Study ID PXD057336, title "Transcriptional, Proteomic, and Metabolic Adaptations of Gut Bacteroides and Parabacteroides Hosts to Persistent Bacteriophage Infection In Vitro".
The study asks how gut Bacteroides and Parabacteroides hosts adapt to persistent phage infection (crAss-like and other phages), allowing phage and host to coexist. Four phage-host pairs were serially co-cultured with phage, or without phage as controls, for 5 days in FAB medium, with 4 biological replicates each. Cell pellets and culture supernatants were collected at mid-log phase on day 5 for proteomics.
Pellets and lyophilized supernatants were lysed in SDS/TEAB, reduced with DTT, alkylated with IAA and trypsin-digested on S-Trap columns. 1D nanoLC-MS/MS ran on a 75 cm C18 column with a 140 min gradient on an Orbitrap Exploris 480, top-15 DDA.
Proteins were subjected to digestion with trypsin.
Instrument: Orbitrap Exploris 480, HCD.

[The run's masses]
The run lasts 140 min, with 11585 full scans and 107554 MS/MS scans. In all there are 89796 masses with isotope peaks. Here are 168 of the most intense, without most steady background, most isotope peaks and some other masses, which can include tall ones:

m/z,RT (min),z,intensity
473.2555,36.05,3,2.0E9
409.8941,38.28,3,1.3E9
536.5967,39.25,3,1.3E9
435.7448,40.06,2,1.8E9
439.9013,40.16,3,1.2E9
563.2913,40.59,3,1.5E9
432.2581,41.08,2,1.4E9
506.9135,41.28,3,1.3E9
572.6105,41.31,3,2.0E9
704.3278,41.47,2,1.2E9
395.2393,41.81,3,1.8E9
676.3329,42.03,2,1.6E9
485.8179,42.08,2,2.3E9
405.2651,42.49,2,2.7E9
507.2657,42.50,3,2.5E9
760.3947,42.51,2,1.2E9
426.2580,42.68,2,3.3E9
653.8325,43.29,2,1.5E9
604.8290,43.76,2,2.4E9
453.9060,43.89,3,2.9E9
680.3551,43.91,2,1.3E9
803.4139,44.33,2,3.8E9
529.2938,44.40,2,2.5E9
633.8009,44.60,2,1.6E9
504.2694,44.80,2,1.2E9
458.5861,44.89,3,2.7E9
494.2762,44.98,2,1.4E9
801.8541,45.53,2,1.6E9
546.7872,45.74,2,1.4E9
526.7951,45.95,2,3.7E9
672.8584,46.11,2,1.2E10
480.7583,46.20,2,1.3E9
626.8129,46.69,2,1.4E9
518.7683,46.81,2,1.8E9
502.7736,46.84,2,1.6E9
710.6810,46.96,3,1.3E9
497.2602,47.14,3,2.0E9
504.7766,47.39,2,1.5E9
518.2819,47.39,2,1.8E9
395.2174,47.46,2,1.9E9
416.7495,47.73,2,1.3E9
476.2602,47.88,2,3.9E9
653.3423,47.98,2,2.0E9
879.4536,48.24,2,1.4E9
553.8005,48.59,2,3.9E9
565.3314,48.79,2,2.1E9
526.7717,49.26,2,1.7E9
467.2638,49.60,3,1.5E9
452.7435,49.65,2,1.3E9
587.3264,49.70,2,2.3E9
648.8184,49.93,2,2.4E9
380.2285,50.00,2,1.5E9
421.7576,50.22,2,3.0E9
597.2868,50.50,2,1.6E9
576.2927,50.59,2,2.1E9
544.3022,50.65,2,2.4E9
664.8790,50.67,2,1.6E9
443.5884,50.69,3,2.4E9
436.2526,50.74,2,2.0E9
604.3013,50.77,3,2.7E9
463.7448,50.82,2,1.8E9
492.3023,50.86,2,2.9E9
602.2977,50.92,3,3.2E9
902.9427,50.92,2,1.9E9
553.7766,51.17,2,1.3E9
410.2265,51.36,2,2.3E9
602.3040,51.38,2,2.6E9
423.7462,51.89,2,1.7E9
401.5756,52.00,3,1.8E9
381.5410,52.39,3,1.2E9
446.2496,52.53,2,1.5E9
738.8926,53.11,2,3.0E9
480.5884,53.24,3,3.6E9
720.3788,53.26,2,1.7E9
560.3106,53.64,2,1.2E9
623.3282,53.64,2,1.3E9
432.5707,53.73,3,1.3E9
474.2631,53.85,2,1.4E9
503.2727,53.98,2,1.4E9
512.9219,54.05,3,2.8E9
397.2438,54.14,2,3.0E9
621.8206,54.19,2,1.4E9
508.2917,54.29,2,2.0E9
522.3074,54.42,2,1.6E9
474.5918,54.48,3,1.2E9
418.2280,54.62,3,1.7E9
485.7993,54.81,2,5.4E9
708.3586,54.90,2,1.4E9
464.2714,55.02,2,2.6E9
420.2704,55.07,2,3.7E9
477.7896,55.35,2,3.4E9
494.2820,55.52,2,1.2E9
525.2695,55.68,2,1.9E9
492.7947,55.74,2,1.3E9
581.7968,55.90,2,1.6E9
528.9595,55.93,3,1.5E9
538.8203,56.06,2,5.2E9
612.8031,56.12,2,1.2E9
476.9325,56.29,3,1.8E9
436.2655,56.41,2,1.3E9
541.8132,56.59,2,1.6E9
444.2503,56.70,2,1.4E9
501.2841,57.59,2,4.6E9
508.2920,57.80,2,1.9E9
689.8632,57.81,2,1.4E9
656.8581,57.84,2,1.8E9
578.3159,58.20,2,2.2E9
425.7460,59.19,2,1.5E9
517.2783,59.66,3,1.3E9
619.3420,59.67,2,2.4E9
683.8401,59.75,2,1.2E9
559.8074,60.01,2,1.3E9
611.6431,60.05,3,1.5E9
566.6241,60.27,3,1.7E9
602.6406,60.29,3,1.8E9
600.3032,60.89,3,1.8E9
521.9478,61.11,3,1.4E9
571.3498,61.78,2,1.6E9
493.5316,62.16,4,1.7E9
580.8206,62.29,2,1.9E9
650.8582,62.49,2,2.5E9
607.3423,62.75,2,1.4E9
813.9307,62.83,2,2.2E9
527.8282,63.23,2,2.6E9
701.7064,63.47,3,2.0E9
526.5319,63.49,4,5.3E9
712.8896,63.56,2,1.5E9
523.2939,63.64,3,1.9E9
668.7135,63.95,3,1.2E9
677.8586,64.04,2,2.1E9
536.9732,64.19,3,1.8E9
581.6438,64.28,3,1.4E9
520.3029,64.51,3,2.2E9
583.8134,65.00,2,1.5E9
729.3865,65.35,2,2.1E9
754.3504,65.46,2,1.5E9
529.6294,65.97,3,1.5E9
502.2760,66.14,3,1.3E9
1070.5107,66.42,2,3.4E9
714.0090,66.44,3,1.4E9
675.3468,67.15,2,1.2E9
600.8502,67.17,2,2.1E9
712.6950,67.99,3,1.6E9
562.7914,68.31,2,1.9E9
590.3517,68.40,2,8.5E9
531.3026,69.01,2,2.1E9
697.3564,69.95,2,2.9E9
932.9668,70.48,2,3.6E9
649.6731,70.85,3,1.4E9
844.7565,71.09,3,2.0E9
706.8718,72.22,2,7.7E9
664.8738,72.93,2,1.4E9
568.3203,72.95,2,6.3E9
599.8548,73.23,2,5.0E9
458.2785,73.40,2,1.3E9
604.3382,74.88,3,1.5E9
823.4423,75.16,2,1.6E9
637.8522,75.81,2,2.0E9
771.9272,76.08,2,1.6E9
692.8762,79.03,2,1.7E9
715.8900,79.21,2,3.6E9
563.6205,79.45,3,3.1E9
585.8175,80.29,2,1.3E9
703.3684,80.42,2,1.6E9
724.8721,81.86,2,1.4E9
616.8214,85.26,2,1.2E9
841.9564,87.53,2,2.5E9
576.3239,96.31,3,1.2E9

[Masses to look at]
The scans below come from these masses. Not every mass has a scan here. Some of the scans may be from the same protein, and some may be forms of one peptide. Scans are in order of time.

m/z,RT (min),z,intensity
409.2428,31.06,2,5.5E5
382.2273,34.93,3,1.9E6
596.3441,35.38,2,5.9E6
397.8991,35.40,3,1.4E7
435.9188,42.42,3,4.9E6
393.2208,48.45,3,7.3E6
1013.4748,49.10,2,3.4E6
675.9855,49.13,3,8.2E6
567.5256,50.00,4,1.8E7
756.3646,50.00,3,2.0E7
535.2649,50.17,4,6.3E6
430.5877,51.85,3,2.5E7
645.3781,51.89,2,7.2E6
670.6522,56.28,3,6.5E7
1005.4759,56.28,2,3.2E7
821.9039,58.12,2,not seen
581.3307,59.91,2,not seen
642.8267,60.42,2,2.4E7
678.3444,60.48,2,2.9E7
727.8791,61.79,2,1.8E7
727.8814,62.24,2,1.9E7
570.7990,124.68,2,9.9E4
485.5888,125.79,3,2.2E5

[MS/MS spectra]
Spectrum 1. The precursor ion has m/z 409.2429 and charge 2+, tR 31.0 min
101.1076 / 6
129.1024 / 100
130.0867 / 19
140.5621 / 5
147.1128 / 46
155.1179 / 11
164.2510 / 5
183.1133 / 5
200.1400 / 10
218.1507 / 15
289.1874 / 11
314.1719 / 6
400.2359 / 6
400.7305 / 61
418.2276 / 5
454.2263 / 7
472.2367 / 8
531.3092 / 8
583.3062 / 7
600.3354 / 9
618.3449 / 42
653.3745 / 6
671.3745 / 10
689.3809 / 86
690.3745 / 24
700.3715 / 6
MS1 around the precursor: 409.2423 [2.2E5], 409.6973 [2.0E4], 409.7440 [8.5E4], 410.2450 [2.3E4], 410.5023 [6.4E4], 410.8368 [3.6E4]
Best candidate: KASLEAAK, almost certain, 99%
Protein: Histone H1 (DWX27_04085, A0A3E4KZL1, Bacteroides intestinalis)
Ion assignments:
101.11 a1
129.10 y1-H2O
130.09 y1-NH3
147.11 y1
183.11 b2-NH3
200.14 b2
218.15 y2
289.19 y3
314.17 LEA internal
400.24 parent-H2O^2
400.73 parent-NH3^2
418.23 y4
531.31 y5
583.31 b6-NH3
600.34 b6
618.34 y6
653.37 b7-H2O
671.37 b7
689.38 y7

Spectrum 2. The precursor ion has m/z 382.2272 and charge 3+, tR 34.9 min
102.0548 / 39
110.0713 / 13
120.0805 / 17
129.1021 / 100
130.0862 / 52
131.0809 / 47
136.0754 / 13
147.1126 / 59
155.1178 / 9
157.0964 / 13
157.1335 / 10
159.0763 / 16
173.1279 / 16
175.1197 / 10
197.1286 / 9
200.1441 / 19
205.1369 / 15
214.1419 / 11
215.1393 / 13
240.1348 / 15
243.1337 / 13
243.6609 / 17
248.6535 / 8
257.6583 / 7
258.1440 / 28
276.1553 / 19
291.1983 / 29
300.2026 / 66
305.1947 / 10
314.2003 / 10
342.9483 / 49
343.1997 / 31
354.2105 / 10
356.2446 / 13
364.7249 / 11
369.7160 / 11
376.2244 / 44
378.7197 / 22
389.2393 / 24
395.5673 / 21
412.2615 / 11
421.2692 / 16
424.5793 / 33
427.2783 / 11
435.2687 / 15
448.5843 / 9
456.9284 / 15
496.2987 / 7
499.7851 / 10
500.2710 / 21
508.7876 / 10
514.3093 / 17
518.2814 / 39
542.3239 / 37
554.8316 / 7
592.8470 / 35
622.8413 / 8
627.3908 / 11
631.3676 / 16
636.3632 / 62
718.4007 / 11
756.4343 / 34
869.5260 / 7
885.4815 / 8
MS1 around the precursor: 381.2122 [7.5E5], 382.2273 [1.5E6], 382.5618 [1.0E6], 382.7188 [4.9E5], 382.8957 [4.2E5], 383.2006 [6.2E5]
Best candidate: ARKASLEIEK, more likely than not, 75% or ARKASLELEK, less likely, 25%
The sequence fits with Ile and with Leu.
Protein: Histone H1 (DWX27_04085, A0A3E4KZL1, Bacteroides intestinalis)
Ion assignments, taking the likeliest candidate:
102.05 E immonium
129.10 y1-H2O
130.09 y1-NH3
147.11 y1
205.14 b4-H2O^2
214.14 b4^2
248.65 b5-H2O^2
257.66 b5^2
258.14 y2-H2O
276.16 y2
305.19 b6-H2O^2
314.20 b6^2
356.24 b3
369.72 b7-H2O^2
376.22 parent-H2O^3
378.72 b7^2
389.24 y3
427.28 b4
435.27 b8^2
496.30 b5-H2O
499.79 b9^2
500.27 y4-H2O
514.31 b5
518.28 y4
627.39 b6
631.37 y5
718.40 y6
756.43 b7
869.53 b8

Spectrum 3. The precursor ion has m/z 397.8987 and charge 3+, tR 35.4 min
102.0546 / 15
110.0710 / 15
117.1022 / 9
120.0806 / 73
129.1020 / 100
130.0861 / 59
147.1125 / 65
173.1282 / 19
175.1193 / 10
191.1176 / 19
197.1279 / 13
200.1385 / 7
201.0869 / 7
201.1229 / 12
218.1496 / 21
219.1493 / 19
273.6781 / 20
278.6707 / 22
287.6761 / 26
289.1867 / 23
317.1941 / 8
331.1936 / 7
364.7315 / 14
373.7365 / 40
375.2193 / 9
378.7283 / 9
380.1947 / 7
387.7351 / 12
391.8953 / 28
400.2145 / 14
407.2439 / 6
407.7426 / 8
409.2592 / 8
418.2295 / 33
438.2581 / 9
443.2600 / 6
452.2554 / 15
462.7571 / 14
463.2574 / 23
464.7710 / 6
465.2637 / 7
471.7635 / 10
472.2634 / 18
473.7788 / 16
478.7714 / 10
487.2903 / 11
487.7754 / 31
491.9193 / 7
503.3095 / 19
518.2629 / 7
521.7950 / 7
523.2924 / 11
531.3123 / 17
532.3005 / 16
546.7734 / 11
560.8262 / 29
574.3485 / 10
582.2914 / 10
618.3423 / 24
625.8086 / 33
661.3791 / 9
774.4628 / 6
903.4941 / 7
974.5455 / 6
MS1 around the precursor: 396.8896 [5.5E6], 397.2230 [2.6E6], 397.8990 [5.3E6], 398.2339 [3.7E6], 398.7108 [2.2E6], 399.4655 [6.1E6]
Against scan 1, the neutral mass is about 374.20 Da heavier. Shared peaks include that scan's y1, y2, y3, y4, y5 and y6. Shifted by that mass: that scan's b2 to 574.35 (b5 here), b6 to 974.55 (b9 here).
Best candidate: AFRKASLEAAK, almost certain, 99%
Protein: Histone H1 (DWX27_04085, A0A3E4KZL1, Bacteroides intestinalis)
Ion assignments:
102.05 E immonium
120.08 F immonium
129.10 y1-H2O
130.09 y1-NH3
147.11 y1
191.12 a2
200.14 y2-H2O
201.09 EA internal
201.12 y2-NH3
218.15 y2
278.67 b5-H2O^2
287.68 b5^2
289.19 y3
331.19 b6^2
375.22 b3
378.73 b7-H2O^2
387.74 b7^2
391.90 parent-H2O^3
400.21 y4-H2O
418.23 y4
452.26 b8^2
478.77 b9-H2O^2
487.29 y9^2
487.78 b9^2
503.31 b4
523.29 b10^2
531.31 y5
560.83 y10^2
574.35 b5
618.34 y6
661.38 b6
774.46 b7
903.49 b8
974.55 b9

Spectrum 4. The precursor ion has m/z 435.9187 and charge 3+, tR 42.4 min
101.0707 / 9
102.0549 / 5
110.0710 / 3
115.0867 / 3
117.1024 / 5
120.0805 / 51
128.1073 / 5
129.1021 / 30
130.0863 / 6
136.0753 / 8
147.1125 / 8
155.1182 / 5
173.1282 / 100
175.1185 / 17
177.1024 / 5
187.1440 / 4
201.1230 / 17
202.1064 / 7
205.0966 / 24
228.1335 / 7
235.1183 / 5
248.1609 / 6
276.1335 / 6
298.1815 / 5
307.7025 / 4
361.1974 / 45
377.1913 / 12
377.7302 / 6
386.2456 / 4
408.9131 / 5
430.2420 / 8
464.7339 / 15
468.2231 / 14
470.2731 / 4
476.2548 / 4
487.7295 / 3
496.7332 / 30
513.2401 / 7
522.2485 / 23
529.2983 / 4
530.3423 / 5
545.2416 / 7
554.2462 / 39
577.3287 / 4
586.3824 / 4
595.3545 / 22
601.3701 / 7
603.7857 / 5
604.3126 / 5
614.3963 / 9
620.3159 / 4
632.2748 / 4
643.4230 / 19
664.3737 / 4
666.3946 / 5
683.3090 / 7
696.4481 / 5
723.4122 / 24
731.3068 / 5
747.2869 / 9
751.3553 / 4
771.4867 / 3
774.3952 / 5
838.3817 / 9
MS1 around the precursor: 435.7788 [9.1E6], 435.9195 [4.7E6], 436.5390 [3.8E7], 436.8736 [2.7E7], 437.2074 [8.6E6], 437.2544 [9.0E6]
Best candidate: KASLEIEKLM(ox)K, about even, 40% or KASLELEKLM(ox)K, less likely, 15% or something unlisted, about even, 45%
The sequence fits with Ile and with Leu.
Protein: Histone H1 (DWX27_04085, A0A3E4KZL1, Bacteroides intestinalis), if the peptide is right
Ion assignments, taking the likeliest candidate:
102.05 E immonium
129.10 y1-H2O
130.09 y1-NH3
147.11 y1
430.24 parent-NH3^3
529.30 b5
664.37 y5
Likely interfering peptide: FGAPHITK (2+, m/z 435.74): b2 205.10, y2 248.16, b3 276.13, y5 595.35, y6 666.39, y7 723.41

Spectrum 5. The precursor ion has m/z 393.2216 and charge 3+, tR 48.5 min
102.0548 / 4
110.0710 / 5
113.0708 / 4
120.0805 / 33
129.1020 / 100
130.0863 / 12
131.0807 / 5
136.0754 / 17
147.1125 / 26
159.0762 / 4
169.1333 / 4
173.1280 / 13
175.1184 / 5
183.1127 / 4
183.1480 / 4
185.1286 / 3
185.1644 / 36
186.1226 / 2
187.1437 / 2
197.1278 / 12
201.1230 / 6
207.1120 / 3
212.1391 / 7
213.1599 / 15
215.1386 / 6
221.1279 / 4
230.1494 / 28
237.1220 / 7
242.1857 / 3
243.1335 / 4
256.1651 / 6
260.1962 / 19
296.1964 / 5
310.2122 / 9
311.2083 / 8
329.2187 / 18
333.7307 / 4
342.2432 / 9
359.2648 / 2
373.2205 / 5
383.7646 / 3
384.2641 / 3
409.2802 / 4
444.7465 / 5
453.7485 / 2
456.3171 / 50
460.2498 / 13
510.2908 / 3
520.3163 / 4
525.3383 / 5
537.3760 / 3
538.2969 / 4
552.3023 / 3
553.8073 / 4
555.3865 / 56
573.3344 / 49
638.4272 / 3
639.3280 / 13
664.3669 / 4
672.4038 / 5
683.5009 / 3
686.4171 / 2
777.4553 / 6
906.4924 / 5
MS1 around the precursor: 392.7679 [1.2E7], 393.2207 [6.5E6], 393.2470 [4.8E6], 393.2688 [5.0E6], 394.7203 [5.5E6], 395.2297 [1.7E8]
Best candidate: ASLEIEKLM(ox)K, more likely than not, 65% or ASLELEKLM(ox)K, less likely, 20%
The sequence fits with Ile and with Leu.
Protein: Histone H1 (DWX27_04085, A0A3E4KZL1, Bacteroides intestinalis)
Ion assignments, taking the likeliest candidate:
102.05 E immonium
129.10 y1-H2O
130.09 y1-NH3
131.08 a2
147.11 y1
159.08 b2
230.15 y2-CH4SO
444.75 y7-H2O^2
453.75 y7^2
510.29 y8^2
553.81 y9^2
664.37 y5
777.46 y6
906.49 y7

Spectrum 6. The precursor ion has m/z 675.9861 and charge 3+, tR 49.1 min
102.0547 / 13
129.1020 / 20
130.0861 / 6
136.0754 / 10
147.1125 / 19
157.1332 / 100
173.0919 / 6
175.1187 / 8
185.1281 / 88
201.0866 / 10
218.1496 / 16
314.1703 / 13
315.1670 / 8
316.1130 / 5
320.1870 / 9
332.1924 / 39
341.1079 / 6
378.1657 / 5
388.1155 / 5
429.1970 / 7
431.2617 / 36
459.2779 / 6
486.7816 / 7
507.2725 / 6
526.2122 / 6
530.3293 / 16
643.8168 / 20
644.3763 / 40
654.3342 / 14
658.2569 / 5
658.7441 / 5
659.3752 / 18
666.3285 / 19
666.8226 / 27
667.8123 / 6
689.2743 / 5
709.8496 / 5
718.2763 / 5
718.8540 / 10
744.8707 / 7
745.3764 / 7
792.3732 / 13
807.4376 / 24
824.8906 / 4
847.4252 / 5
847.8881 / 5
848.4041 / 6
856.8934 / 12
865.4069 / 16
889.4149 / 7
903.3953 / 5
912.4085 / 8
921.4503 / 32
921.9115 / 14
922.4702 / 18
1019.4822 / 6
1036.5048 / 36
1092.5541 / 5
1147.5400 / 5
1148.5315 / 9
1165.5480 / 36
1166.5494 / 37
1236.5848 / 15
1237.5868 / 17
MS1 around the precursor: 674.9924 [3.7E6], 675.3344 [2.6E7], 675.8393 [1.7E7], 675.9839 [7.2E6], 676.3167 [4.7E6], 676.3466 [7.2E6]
Best candidate: ALEEM(ox)EGSDNFKPNTSIK, highly likely, 90%
Protein: Chaperone protein DnaJ (dnaJ, A0A412XUR8, Bacteroides intestinalis)
Ion assignments:
102.05 E immonium
129.10 y1-H2O
130.09 y1-NH3
147.11 y1
157.13 a2
185.13 b2
314.17 b3
654.33 y12^2
659.38 y6
709.85 y13-H2O^2
718.85 y13^2
792.37 y14^2
824.89 y15-CH4SO^2
847.89 y15-H2O^2
856.89 y15^2
912.41 y16-H2O^2
Likely interfering peptide: LAEDNYNVVNAK (2+, m/z 675.33): y2 218.15, y3 332.19, b4 429.20, y4 431.26, y5 530.33, y6 644.38, y7 807.44, y9 1036.50, y10 1165.55, y11 1236.58

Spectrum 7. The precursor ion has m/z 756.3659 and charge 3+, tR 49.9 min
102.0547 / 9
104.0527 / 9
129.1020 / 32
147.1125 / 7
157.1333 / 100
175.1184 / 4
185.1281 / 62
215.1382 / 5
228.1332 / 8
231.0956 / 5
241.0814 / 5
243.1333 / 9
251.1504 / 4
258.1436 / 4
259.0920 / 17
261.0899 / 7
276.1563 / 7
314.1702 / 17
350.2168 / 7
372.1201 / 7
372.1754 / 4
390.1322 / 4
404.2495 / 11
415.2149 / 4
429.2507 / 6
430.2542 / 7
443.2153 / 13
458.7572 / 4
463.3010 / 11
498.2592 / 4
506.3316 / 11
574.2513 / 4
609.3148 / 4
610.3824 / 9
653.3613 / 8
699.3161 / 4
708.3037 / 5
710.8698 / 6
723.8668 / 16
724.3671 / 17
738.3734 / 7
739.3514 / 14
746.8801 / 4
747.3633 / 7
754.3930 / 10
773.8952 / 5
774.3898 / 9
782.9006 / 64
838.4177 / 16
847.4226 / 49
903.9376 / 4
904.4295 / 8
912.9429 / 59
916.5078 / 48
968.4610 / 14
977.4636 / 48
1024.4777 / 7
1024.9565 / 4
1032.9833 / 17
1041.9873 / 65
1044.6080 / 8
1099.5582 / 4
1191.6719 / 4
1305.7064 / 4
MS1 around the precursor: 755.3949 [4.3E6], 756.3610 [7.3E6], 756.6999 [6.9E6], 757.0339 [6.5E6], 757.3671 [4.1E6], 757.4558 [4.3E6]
Compared with scan 6, this peptide measures about 241.14 Da heavier. Recurring here: scan 6's b2, b3 and y1. Moved by the same mass, divided by the ion's charge: scan 6's y14^2 to 912.94 (y16^2 here), y15^2 to 977.46 (y17^2 here).
Best candidate: ALEEMEGSDNFKPNTSIKEK, almost certain, 99%
Protein: Chaperone protein DnaJ (dnaJ, A0A412XUR8, Bacteroides intestinalis)
Ion assignments:
102.05 E immonium
104.05 M immonium
129.10 y1-H2O
147.11 y1
157.13 a2
185.13 b2
215.14 LE-CO internal
231.10 EE-CO internal
241.08 EE-H2O internal
243.13 LE internal
258.14 y2-H2O
259.09 EE internal
261.09 EM internal
276.16 y2
314.17 b3
372.12 EEM-H2O internal
372.18 LEE internal
390.13 EEM internal
404.25 y3
415.21 a4
443.22 b4
458.76 y8^2
574.25 b5
653.36 y11^2
710.87 y12^2
754.39 y13^2
773.90 y14-H2O^2
774.39 y14-NH3^2
782.90 y14^2
838.42 y15-H2O^2
847.42 y15^2
903.94 y16-H2O^2
904.43 y16-NH3^2
912.94 y16^2
916.51 y8
968.46 y17-H2O^2
977.46 y17^2
1032.98 y18-H2O^2
1041.99 y18^2
1044.61 y9
1191.67 y10
1305.71 y11

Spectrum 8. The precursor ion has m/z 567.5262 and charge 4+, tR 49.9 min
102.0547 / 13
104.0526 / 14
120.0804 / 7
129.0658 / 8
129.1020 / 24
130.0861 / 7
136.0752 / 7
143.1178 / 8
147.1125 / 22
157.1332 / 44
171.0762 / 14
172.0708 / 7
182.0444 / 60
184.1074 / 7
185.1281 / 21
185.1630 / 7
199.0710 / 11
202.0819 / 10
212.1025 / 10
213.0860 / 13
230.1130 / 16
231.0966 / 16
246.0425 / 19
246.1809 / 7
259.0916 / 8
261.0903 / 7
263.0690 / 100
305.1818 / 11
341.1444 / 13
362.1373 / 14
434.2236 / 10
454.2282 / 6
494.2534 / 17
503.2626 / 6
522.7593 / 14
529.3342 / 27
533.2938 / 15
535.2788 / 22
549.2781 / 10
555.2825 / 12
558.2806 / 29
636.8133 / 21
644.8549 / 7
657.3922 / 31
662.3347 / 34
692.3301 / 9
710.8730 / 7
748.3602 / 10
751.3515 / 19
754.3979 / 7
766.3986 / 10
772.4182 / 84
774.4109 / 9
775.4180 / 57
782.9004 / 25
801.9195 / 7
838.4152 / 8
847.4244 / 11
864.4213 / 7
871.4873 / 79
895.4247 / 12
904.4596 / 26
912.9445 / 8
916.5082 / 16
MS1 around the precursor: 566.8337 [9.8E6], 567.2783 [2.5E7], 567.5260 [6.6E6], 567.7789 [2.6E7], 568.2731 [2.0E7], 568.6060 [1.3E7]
The same neutral mass as scan 7, in a different charge state and at about the same time. Shared peaks include that scan's b2, y1, y8, y12^2, y14^2, y15^2 and y16^2.
Best candidate: ALEEMEGSDNFKPNTSIKEK, highly likely, 90%
Protein: Chaperone protein DnaJ (dnaJ, A0A412XUR8, Bacteroides intestinalis)
Ion assignments:
102.05 E immonium
104.05 M immonium
120.08 F immonium
129.10 y1-H2O
130.09 y1-NH3
147.11 y1
157.13 a2
185.13 b2
503.26 y13^3
710.87 y12^2
782.90 y14^2
838.42 y15-H2O^2
847.42 y15^2
912.94 y16^2
916.51 y8
Likely interfering peptide: DM(ox)VDGAPSVVK (2+, m/z 567.28): y2 246.18, b2 263.07, b3 362.14, y5 529.33, y7 657.39, y8 772.42, y9 871.49

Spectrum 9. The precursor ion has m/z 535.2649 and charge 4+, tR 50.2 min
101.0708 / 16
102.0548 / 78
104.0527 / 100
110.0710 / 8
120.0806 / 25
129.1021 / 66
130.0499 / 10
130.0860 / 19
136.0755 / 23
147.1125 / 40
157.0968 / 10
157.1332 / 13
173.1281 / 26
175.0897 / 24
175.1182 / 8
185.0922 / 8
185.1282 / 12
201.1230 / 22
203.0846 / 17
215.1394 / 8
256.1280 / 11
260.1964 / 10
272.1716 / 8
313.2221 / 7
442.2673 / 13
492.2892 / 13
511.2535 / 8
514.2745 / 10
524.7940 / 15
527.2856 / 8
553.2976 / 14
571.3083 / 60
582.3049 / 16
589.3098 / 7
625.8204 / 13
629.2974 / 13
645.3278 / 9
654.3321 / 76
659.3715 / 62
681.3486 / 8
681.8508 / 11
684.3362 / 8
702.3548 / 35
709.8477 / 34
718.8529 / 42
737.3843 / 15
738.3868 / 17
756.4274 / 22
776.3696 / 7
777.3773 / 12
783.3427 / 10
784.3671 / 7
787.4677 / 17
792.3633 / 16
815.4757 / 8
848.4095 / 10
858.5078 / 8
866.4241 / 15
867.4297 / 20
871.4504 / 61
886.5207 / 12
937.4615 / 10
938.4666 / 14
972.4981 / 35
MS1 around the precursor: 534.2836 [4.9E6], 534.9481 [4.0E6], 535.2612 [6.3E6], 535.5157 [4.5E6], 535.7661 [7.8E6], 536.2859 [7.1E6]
Relative to scan 6, the neutral mass is about 112.09 Da heavier. Recurring here: scan 6's y1, y6, y12^2 and y13^2.
Best candidate: KALEEMEGSDNFKPNTSIK, almost certain, 99%
Protein: Chaperone protein DnaJ (dnaJ, A0A412XUR8, Bacteroides intestinalis)
Ion assignments:
102.05 E immonium
104.05 M immonium
120.08 F immonium
129.10 y1-H2O
130.09 y1-NH3
147.11 y1
157.13 AL-CO internal
173.13 SI-CO internal
185.13 AL internal
201.12 SI internal
260.20 y2
313.22 b3
442.27 b4
524.79 y9^2
553.30 b5-H2O
571.31 b5
582.30 y10^2
625.82 y11^2
645.33 y12-H2O^2
654.33 y12^2
659.37 y6
684.34 b6-H2O
702.35 b6
709.85 y13-H2O^2
718.85 y13^2
784.37 y14^2
787.47 y7

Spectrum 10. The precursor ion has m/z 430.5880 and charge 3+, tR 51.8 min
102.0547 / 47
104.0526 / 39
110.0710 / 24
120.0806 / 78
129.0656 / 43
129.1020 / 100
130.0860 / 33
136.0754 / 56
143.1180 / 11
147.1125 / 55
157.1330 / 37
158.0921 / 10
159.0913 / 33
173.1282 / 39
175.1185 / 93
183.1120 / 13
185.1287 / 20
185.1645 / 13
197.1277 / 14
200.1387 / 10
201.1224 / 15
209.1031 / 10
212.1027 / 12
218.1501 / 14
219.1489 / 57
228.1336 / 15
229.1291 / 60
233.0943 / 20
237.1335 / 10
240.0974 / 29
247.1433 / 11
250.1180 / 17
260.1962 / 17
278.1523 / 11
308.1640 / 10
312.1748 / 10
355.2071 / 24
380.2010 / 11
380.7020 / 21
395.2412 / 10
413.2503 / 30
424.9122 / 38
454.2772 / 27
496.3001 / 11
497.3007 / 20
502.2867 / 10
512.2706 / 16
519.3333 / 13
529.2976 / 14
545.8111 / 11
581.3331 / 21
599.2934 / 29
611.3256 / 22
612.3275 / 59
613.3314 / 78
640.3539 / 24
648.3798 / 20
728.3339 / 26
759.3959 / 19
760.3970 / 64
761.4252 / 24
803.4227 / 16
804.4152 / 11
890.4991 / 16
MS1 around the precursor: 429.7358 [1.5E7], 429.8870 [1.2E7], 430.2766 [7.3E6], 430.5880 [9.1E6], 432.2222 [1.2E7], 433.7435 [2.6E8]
Best candidate: KASLEIEKLMK, more likely than not, 75% or KASLELEKLMK, less likely, 25%
The sequence fits with Ile and with Leu.
Protein: Histone H1 (DWX27_04085, A0A3E4KZL1, Bacteroides intestinalis)
Ion assignments, taking the likeliest candidate:
102.05 E immonium
104.05 M immonium
129.10 y1-H2O
130.09 y1-NH3
147.11 y1
183.11 b2-NH3
200.14 b2
278.15 y2
424.91 parent-NH3^3
512.27 b5-NH3
519.33 y4
529.30 b5
545.81 y9^2
581.33 y10^2
648.38 y5
890.50 y7
Likely interfering peptide: EQLNYWVHAK (3+, m/z 429.89): y2 218.15, y3 355.21, y4 454.28, y5 640.35, y6 803.42

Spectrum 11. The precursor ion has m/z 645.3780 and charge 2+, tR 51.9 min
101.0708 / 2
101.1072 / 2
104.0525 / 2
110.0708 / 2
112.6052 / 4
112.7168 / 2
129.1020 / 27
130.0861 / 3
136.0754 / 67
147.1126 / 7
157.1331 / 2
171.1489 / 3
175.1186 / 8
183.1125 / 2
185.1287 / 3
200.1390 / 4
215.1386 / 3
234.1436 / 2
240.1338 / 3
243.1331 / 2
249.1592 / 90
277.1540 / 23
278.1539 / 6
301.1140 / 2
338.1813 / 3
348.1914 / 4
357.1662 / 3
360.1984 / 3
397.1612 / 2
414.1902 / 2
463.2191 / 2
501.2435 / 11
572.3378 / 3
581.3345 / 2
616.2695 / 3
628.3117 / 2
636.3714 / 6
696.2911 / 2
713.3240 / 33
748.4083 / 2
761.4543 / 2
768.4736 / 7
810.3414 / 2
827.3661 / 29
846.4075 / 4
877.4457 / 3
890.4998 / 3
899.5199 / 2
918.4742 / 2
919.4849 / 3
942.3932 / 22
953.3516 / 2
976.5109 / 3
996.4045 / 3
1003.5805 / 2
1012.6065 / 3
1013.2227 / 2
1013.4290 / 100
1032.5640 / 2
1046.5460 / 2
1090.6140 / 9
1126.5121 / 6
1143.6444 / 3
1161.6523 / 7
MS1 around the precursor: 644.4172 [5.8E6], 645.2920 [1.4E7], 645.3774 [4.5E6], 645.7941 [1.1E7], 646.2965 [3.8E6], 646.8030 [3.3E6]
Best candidate: KASLEIEKLMK, more likely than not, 65% or KASLELEKLMK, less likely, 20%
The sequence fits with Ile and with Leu.
Protein: Histone H1 (DWX27_04085, A0A3E4KZL1, Bacteroides intestinalis)
Ion assignments, taking the likeliest candidate:
101.11 a1
104.05 M immonium
129.10 y1-H2O
130.09 y1-NH3
147.11 y1
183.11 b2-NH3
200.14 b2
278.15 y2
581.33 y10^2
636.37 parent-H2O^2
761.45 y6
890.50 y7
899.52 b8
1003.58 y8
1012.61 b9
1090.61 y9
1143.64 b10
1161.65 y10
Likely interfering peptide: YIADNPDYYR (2+, m/z 645.29): y1 175.12, b2 277.15, y2 338.18, b3 348.19, b4 463.22, y3 501.24, y4 616.27, y5 713.32, y6 827.37, y7 942.39, y8 1013.43, y9 1126.51

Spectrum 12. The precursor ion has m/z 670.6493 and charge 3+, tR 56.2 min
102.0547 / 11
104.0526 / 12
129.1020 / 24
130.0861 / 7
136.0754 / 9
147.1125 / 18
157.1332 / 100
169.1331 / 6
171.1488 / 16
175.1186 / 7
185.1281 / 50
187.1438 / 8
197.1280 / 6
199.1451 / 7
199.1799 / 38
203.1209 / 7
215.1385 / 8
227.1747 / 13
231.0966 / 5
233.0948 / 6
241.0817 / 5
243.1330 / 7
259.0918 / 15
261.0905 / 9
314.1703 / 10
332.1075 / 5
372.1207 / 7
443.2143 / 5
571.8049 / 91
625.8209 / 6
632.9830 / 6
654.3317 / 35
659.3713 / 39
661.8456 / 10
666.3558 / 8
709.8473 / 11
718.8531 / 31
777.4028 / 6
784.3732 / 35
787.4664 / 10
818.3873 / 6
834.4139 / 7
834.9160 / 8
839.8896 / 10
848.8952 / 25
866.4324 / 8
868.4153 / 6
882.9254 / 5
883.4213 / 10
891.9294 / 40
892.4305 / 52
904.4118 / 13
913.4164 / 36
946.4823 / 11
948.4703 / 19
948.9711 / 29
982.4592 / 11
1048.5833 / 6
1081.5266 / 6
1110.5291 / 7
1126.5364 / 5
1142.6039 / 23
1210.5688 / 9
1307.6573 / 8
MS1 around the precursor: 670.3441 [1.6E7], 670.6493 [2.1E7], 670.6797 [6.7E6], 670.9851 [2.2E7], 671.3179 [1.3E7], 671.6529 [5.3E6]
Against scan 6, this peptide measures about 16.01 Da lighter. Recurring here: scan 6's b2, b3, y1, y6, y12^2 and y13^2. Moved by the same mass, divided by the ion's charge: that scan's y14^2 to 784.37, y15^2 to 848.90.
Best candidate: ALEEMEGSDNFKPNTSIK, highly likely, 90%
Protein: Chaperone protein DnaJ (dnaJ, A0A412XUR8, Bacteroides intestinalis)
Ion assignments:
102.05 E immonium
104.05 M immonium
129.10 y1-H2O
130.09 y1-NH3
147.11 y1
157.13 a2
185.13 b2
215.14 LE-CO internal
231.10 EE-CO internal
233.09 EM-CO internal
241.08 EE-H2O internal
243.13 LE internal
259.09 EE internal
261.09 EM internal
314.17 b3
443.21 b4
625.82 y11^2
654.33 y12^2
659.37 y6
709.85 y13-H2O^2
718.85 y13^2
784.37 y14^2
787.47 y7
839.89 y15-H2O^2
848.90 y15^2
904.41 y16-H2O^2
913.42 y16^2
1048.58 y9
1307.66 y12
Likely interfering peptide: ILDDTLKEVNSDYEAKR (3+, m/z 670.34): y1 175.12, b2 227.17, y5 666.36, y7 868.42, y8 982.46, y9 1081.53, y10 1210.57

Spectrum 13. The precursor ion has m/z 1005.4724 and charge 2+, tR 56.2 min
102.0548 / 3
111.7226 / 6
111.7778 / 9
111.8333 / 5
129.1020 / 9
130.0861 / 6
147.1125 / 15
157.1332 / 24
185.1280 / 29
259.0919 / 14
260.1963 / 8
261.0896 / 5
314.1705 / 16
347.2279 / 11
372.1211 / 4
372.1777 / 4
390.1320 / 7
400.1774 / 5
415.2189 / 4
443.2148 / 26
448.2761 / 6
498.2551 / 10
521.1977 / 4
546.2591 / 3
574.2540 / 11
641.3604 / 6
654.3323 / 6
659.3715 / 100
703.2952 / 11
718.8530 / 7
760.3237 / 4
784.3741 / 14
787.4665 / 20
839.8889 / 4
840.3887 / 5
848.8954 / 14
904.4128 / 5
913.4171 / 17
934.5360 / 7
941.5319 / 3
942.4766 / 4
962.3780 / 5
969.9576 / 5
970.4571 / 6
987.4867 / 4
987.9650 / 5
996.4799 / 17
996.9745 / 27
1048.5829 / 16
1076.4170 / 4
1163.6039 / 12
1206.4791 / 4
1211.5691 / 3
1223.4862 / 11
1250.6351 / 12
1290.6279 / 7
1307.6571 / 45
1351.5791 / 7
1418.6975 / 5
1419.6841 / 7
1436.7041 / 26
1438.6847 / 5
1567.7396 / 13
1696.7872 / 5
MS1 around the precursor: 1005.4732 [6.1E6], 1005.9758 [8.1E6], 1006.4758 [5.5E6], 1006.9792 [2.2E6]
The same neutral mass as scan 12, in a different charge state and at about the same time. Shared peaks include scan 12's y7, y9, y12, y12^2, y13^2, y14^2, y15^2 and y16^2.
Best candidate: ALEEMEGSDNFKPNTSIK, almost certain, 99%
Protein: Chaperone protein DnaJ (dnaJ, A0A412XUR8, Bacteroides intestinalis)
Ion assignments:
102.05 E immonium
129.10 y1-H2O
130.09 y1-NH3
147.11 y1
157.13 a2
185.13 b2
259.09 EE internal
260.20 y2
261.09 EM internal
314.17 b3
347.23 y3
372.12 EEM-H2O internal
372.18 LEE internal
390.13 EEM internal
415.22 a4
443.21 b4
448.28 y4
546.26 a5
574.25 b5
641.36 y6-H2O
654.33 y12^2
659.37 y6
703.30 b6
718.85 y13^2
760.32 b7
784.37 y14^2
787.47 y7
839.89 y15-H2O^2
840.39 y15-NH3^2
848.90 y15^2
904.41 y16-H2O^2
913.42 y16^2
934.54 y8
962.38 b9
969.96 y17^2
970.46 y17^2 M+1
996.48 parent-H2O^2
996.97 parent-H2O^2 M+1
1048.58 y9
1076.42 b10
1163.60 y10
1223.49 b11
1250.64 y11
1290.63 y12-NH3
1307.66 y12
1351.58 b12
1418.70 y13-H2O
1419.68 y13-NH3
1436.70 y13
1567.74 y14
1696.79 y15

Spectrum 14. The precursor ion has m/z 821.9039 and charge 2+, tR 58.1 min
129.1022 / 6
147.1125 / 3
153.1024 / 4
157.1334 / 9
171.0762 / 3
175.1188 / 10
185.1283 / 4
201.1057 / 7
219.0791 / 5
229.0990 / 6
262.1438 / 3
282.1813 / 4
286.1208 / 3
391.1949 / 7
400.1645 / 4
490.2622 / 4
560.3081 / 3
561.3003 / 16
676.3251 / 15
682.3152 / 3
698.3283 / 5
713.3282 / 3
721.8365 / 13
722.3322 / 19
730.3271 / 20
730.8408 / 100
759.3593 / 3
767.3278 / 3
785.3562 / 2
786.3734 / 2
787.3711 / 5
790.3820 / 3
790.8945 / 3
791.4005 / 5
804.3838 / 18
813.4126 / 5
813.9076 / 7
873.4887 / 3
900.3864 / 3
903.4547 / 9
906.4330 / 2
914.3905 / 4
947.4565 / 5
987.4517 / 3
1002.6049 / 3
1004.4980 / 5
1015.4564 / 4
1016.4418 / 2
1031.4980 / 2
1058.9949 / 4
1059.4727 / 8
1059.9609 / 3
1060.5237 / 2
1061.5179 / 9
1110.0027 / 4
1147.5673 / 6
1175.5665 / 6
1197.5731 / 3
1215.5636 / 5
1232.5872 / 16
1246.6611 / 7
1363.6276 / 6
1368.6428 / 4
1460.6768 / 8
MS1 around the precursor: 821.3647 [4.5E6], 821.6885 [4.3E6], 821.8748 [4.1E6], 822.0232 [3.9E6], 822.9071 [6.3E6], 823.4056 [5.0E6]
Best candidate: unknown

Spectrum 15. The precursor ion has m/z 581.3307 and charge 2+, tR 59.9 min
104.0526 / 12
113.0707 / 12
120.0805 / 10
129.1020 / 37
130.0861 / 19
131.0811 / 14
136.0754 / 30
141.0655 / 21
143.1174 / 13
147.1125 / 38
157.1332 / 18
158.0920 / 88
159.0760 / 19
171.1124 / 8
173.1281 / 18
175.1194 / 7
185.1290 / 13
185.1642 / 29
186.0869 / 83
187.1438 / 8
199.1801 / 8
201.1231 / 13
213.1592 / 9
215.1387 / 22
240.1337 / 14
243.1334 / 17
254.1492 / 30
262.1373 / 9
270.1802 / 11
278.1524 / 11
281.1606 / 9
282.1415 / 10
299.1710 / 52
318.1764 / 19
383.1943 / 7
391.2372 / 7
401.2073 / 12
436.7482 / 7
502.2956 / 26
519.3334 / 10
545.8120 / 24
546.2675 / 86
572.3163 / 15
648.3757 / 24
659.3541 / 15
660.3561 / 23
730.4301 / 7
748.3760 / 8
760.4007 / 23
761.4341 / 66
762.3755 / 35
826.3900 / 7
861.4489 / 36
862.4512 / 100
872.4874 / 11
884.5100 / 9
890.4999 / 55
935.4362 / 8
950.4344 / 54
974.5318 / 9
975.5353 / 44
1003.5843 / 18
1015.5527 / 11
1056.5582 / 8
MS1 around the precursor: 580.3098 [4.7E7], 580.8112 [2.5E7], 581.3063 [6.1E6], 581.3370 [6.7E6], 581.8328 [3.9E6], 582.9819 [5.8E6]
Best candidate: ASLEIEKLMK, more likely than not, 75% or ASLELEKLMK, less likely, 25%
The sequence fits with Ile and with Leu.
Protein: Histone H1 (DWX27_04085, A0A3E4KZL1, Bacteroides intestinalis)
Ion assignments, taking the likeliest candidate:
104.05 M immonium
129.10 y1-H2O
130.09 y1-NH3
131.08 a2
141.07 b2-H2O
147.11 y1
159.08 b2
254.15 b3-H2O
278.15 y2
383.19 b4-H2O
391.24 y3
401.21 b4
436.75 y7-H2O^2
502.30 y8^2
519.33 y4
545.81 y9^2
648.38 y5
872.49 y7-H2O
884.51 b8
890.50 y7
1003.58 y8
1015.55 b9
Likely interfering peptide: NALTTLPMGGGK (2+, m/z 580.31): b2 186.09, b3 299.17, y4 318.18, y6 546.27, y7 659.35, y8 760.40, y9 861.45, y10 974.53

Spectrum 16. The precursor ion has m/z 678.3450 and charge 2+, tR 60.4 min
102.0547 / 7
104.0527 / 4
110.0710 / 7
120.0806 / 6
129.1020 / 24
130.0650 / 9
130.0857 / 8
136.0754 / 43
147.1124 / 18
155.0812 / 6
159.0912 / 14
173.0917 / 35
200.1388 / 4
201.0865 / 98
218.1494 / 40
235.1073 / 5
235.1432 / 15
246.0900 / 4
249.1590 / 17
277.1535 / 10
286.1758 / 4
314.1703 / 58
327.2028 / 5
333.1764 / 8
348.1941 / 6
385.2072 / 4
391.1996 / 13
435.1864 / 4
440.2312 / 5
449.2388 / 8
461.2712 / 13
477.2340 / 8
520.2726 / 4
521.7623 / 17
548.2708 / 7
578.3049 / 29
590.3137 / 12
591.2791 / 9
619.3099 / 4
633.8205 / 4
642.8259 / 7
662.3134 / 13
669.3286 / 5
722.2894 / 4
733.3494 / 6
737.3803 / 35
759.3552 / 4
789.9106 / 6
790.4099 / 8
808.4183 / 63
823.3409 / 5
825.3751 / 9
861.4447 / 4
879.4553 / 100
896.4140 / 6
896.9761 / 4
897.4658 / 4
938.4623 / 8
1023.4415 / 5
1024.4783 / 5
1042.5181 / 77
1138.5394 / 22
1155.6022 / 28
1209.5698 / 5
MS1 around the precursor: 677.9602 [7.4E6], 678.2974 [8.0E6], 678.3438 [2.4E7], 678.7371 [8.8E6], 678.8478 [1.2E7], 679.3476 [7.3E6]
Best candidate: AELYAAFEKDAK, almost certain, 99%
Protein: Histone H1 (DWX27_04085, A0A3E4KZL1, Bacteroides intestinalis)
Ion assignments:
102.05 E immonium
120.08 F immonium
129.10 y1-H2O
130.09 y1-NH3
136.08 Y immonium
147.11 y1
173.09 a2
200.14 y2-H2O
201.09 b2
218.15 y2
235.11 YA internal
249.16 LY-CO internal
277.15 LY internal
286.18 a3
314.17 b3
333.18 y3
348.19 LYA internal
440.23 y8^2
449.24 a4
461.27 y4
477.23 b4
520.27 a5
521.76 y9^2
548.27 b5
578.30 y10^2
590.31 y5
619.31 b6
633.82 y11-H2O^2
642.83 y11^2
737.38 y6
790.41 y7-H2O
808.42 y7
861.44 y8-H2O
879.46 y8
1042.52 y9
1138.54 b10
1155.60 y10
1209.57 b11

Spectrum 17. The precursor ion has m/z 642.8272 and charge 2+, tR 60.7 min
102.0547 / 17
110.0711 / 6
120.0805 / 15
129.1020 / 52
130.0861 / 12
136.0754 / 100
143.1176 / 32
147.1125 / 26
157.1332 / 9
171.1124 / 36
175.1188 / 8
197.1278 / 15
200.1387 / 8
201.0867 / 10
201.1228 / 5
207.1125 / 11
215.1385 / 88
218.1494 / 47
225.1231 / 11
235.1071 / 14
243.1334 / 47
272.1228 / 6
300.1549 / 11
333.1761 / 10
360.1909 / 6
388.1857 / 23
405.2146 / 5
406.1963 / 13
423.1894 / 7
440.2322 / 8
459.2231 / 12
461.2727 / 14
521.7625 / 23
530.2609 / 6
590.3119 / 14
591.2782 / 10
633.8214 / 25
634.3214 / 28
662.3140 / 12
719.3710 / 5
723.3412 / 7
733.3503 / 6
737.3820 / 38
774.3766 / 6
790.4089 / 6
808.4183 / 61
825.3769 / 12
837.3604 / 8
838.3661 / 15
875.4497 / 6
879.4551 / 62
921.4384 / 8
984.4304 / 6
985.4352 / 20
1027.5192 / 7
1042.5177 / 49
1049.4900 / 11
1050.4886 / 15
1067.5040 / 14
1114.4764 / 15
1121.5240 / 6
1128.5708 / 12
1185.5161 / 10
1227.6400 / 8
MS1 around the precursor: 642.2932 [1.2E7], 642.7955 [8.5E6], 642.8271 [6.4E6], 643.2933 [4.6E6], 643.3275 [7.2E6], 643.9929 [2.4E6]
Compared with scan 16, the neutral mass is about 71.04 Da lighter. The peaks in common include that scan's y4, y5, y6, y7, y8, y8^2, y9 and y9^2. Shifted by that mass: scan 16's b3 to 243.13 (b2 here), b4 to 406.20 (b3 here), b10 to 1067.50 (b9 here).
Best candidate: ELYAAFEKDAK, almost certain, 99%
Protein: Histone H1 (DWX27_04085, A0A3E4KZL1, Bacteroides intestinalis)
Ion assignments:
102.05 a1
120.08 F immonium
129.10 y1-H2O
130.09 y1-NH3
136.08 Y immonium
147.11 y1
200.14 y2-H2O
201.12 y2-NH3
207.11 YA-CO internal
215.14 a2
218.15 y2
225.12 b2-H2O
235.11 YA internal
243.13 b2
333.18 y3
360.19 y6-H2O^2
388.19 b3-H2O
405.21 FEK internal
406.20 b3
440.23 y8^2
459.22 b4-H2O
461.27 y4
521.76 y9^2
530.26 b5-H2O
590.31 y5
633.82 parent-H2O^2
634.32 parent-H2O^2 M+1
719.37 y6-H2O
737.38 y6
790.41 y7-H2O
808.42 y7
879.46 y8
1042.52 y9
1049.49 b9-H2O
1067.50 b9

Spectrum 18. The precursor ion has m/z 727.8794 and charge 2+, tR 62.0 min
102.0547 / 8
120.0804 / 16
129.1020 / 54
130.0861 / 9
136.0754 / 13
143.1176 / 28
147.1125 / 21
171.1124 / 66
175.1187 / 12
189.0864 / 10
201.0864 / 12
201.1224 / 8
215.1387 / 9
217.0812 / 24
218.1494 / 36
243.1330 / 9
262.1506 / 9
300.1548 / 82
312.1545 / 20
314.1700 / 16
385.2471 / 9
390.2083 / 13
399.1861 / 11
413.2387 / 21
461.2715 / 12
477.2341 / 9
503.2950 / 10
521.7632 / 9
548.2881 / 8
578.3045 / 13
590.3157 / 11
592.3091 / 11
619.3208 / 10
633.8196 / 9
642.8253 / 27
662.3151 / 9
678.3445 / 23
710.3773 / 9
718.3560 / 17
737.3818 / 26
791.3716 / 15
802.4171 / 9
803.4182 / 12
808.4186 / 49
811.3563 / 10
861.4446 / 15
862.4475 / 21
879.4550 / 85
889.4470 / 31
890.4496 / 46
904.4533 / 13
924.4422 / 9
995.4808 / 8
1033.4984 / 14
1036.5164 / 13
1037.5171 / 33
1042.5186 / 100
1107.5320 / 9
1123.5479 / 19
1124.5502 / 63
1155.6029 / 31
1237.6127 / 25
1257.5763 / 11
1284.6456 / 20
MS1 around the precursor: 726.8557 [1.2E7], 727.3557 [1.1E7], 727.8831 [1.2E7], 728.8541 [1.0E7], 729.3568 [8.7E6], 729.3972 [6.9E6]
Relative to scan 16, this peptide measures about 99.07 Da heavier. Shared peaks include scan 16's y6, y7, y8, y9, y9^2, y10, y10^2 and y11^2. Moved by the same mass: scan 16's b2 to 300.15 (b3 here), b3 to 413.24 (b4 here), b10 to 1237.61 (b11 here).
Best candidate: VAELYAAFEKDAK, almost certain, 99%
Protein: Histone H1 (DWX27_04085, A0A3E4KZL1, Bacteroides intestinalis)
Ion assignments:
102.05 E immonium
120.08 F immonium
129.10 y1-H2O
130.09 y1-NH3
136.08 Y immonium
143.12 a2
147.11 y1
171.11 b2
201.09 AE internal
201.12 y2-NH3
215.14 EL-CO internal
218.15 y2
243.13 EL internal
300.15 b3
314.17 AEL internal
385.25 a4
413.24 b4
461.27 y4
477.23 AELY internal
521.76 y9^2
578.30 y10^2
590.32 y5
633.82 y11-H2O^2
642.83 y11^2
678.34 y12^2
737.38 y6
808.42 y7
861.44 y8-H2O
879.46 y8
1042.52 y9
1155.60 y10
1237.61 b11
1284.65 y11
Likely interfering peptide: DTISFSNNAIQSR (2+, m/z 726.86): y1 175.12, b2 217.08, y2 262.15, y3 390.21, y4 503.30, y7 802.42, y8 889.45, y9 1036.52, y10 1123.55

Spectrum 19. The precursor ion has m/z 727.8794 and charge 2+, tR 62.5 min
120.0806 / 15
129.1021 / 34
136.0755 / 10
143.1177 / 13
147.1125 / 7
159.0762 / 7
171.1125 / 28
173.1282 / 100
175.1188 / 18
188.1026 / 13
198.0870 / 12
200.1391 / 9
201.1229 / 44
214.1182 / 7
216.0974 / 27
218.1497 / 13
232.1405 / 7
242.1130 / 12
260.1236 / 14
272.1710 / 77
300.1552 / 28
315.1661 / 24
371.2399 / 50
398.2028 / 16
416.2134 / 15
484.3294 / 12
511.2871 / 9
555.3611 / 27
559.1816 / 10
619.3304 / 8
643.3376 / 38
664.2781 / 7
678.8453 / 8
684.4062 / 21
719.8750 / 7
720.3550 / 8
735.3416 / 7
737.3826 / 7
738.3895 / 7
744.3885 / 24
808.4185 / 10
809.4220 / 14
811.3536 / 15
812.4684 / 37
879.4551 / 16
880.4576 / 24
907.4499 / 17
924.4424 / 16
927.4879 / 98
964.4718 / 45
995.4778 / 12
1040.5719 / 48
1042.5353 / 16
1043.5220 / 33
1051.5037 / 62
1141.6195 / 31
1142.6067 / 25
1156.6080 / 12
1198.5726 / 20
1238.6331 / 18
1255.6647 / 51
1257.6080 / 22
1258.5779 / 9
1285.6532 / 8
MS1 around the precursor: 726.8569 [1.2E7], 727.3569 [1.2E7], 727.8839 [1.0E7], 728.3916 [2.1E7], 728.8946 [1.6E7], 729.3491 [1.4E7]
The same precursor as scan 18 and at about the same time. Shared peaks include that scan's b2, b3, y1, y2, y6, y7 and y8.
Best candidate: VAELYAAFEKDAK, almost certain, 99%
Protein: Histone H1 (DWX27_04085, A0A3E4KZL1, Bacteroides intestinalis)
Ion assignments:
120.08 F immonium
129.10 y1-H2O
136.08 Y immonium
143.12 a2
147.11 y1
171.11 b2
200.14 y2-H2O
201.12 y2-NH3
218.15 y2
300.16 b3
315.17 y3-H2O
720.36 y6-NH3
737.38 y6
808.42 y7
879.46 y8

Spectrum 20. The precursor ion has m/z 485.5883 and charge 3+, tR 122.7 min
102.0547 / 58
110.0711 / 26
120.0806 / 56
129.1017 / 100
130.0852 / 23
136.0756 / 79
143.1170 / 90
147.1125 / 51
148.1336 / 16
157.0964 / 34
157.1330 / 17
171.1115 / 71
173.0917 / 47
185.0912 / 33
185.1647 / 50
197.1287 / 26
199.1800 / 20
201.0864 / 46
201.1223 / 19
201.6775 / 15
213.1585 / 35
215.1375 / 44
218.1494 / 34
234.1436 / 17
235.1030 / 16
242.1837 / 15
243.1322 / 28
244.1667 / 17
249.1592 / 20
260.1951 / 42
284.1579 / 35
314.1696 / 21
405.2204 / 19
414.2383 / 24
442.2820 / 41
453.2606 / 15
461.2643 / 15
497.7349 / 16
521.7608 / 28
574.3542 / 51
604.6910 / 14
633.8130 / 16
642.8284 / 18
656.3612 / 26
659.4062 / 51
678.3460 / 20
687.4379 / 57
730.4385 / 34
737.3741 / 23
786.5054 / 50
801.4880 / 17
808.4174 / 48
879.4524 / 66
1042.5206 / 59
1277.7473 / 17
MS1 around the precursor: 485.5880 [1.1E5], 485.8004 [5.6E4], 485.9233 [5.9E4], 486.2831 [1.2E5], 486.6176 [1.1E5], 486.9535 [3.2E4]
Same neutral mass as scan 18, in a different charge state, but 61 min later. Recurring here: that scan's y4, y6, y7, y8, y9, y9^2, y11^2 and y12^2.
Best candidate: VAELYAAFEKDAK, almost certain, 99%
Protein: Histone H1 (DWX27_04085, A0A3E4KZL1, Bacteroides intestinalis)
Ion assignments:
102.05 E immonium
120.08 F immonium
129.10 y1-H2O
130.09 y1-NH3
136.08 Y immonium
143.12 a2
147.11 y1
171.11 b2
201.12 y2-NH3
218.15 y2
314.17 AEL internal
461.26 y4
521.76 y9^2
633.81 y11-H2O^2
642.83 y11^2
678.35 y12^2
737.37 y6
808.42 y7
879.45 y8
1042.52 y9
Likely interfering peptide: SPVILQVSK (2+, m/z 485.80): b2 185.09, y2 234.14, b3 284.16, y5 574.35, y6 687.44, y7 786.51

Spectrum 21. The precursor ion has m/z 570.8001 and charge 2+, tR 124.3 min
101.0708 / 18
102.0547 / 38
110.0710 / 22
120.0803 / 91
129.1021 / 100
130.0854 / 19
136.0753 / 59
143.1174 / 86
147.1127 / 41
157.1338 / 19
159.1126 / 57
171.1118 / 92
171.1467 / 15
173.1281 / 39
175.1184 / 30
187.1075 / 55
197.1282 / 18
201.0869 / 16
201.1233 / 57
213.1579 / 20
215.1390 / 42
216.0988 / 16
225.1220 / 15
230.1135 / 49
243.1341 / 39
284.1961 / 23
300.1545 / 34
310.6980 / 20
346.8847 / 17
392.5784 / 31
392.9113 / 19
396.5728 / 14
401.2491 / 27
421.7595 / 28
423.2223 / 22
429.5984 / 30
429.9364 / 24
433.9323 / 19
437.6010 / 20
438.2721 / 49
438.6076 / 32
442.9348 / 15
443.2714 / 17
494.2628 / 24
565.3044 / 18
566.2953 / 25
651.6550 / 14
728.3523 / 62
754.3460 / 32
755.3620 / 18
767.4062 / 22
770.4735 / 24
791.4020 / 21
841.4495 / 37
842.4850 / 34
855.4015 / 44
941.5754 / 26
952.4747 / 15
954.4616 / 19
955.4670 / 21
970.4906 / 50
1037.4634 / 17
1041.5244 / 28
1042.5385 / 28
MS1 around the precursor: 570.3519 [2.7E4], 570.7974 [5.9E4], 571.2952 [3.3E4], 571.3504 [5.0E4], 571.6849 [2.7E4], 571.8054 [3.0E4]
Against scan 20, this peptide measures about 314.16 Da lighter. Shared peaks include that scan's b2 and y1. Moved by the same mass: scan 20's y6 to 423.22 (y3 here), y7 to 494.26 (y4 here), y8 to 565.30 (y5 here), y9 to 728.35 (y6 here).
Best candidate: VAELYAAFEK, almost certain, 99%
Protein: Histone H1 (DWX27_04085, A0A3E4KZL1, Bacteroides intestinalis)
Ion assignments:
102.05 E immonium
120.08 F immonium
129.10 y1-H2O
130.09 y1-NH3
136.08 Y immonium
143.12 a2
147.11 y1
171.11 b2
300.15 b3
423.22 y3
494.26 y4
565.30 y5
728.35 y6
841.45 y7
952.47 y8-H2O
970.49 y8
1041.52 y9

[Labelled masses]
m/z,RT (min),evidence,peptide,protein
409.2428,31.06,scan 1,KASLEAAK,Histone H1 (A0A3E4KZL1)
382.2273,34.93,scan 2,ARKASLEIEK (I or L uncertain),Histone H1 (A0A3E4KZL1)
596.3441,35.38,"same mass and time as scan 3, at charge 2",AFRKASLEAAK,Histone H1 (A0A3E4KZL1)
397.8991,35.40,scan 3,AFRKASLEAAK,Histone H1 (A0A3E4KZL1)
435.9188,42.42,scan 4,KASLEIEKLM(ox)K (only a guess),"Histone H1 (A0A3E4KZL1), if the peptide is right"
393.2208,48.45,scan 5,ASLEIEKLM(ox)K (I or L uncertain),Histone H1 (A0A3E4KZL1)
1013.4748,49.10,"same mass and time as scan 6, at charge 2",ALEEM(ox)EGSDNFKPNTSIK,dnaJ
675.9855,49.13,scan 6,ALEEM(ox)EGSDNFKPNTSIK,dnaJ
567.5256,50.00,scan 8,ALEEMEGSDNFKPNTSIKEK,dnaJ
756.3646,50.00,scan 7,ALEEMEGSDNFKPNTSIKEK,dnaJ
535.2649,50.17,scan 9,KALEEMEGSDNFKPNTSIK,dnaJ
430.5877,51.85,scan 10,KASLEIEKLMK (I or L uncertain),Histone H1 (A0A3E4KZL1)
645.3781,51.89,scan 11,KASLEIEKLMK (I or L uncertain),Histone H1 (A0A3E4KZL1)
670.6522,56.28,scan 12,ALEEMEGSDNFKPNTSIK,dnaJ
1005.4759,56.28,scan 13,ALEEMEGSDNFKPNTSIK,dnaJ
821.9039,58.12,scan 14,unassigned,-
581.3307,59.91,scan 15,ASLEIEKLMK (I or L uncertain),Histone H1 (A0A3E4KZL1)
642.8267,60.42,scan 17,ELYAAFEKDAK,Histone H1 (A0A3E4KZL1)
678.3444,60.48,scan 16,AELYAAFEKDAK,Histone H1 (A0A3E4KZL1)
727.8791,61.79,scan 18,VAELYAAFEKDAK,Histone H1 (A0A3E4KZL1)
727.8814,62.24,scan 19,VAELYAAFEKDAK,Histone H1 (A0A3E4KZL1)
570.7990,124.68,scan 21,VAELYAAFEK,Histone H1 (A0A3E4KZL1)
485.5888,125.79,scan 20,VAELYAAFEKDAK,Histone H1 (A0A3E4KZL1)

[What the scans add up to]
- Scans 1, 2, 3, 5, 10, 11, 15, 16, 17, 18, 19, 20 and 21: 9 peptides of Histone H1 (DWX27_04085, A0A3E4KZL1, Bacteroides intestinalis). These scans cover residues 8-20 and 34-57 of its 57 residues. Scan 4 may belong here too.
- Scans 6, 7, 8, 9, 12 and 13: 3 peptides of Chaperone protein DnaJ (dnaJ, A0A412XUR8, Bacteroides intestinalis). These scans cover residues 363-383 of its 393 residues.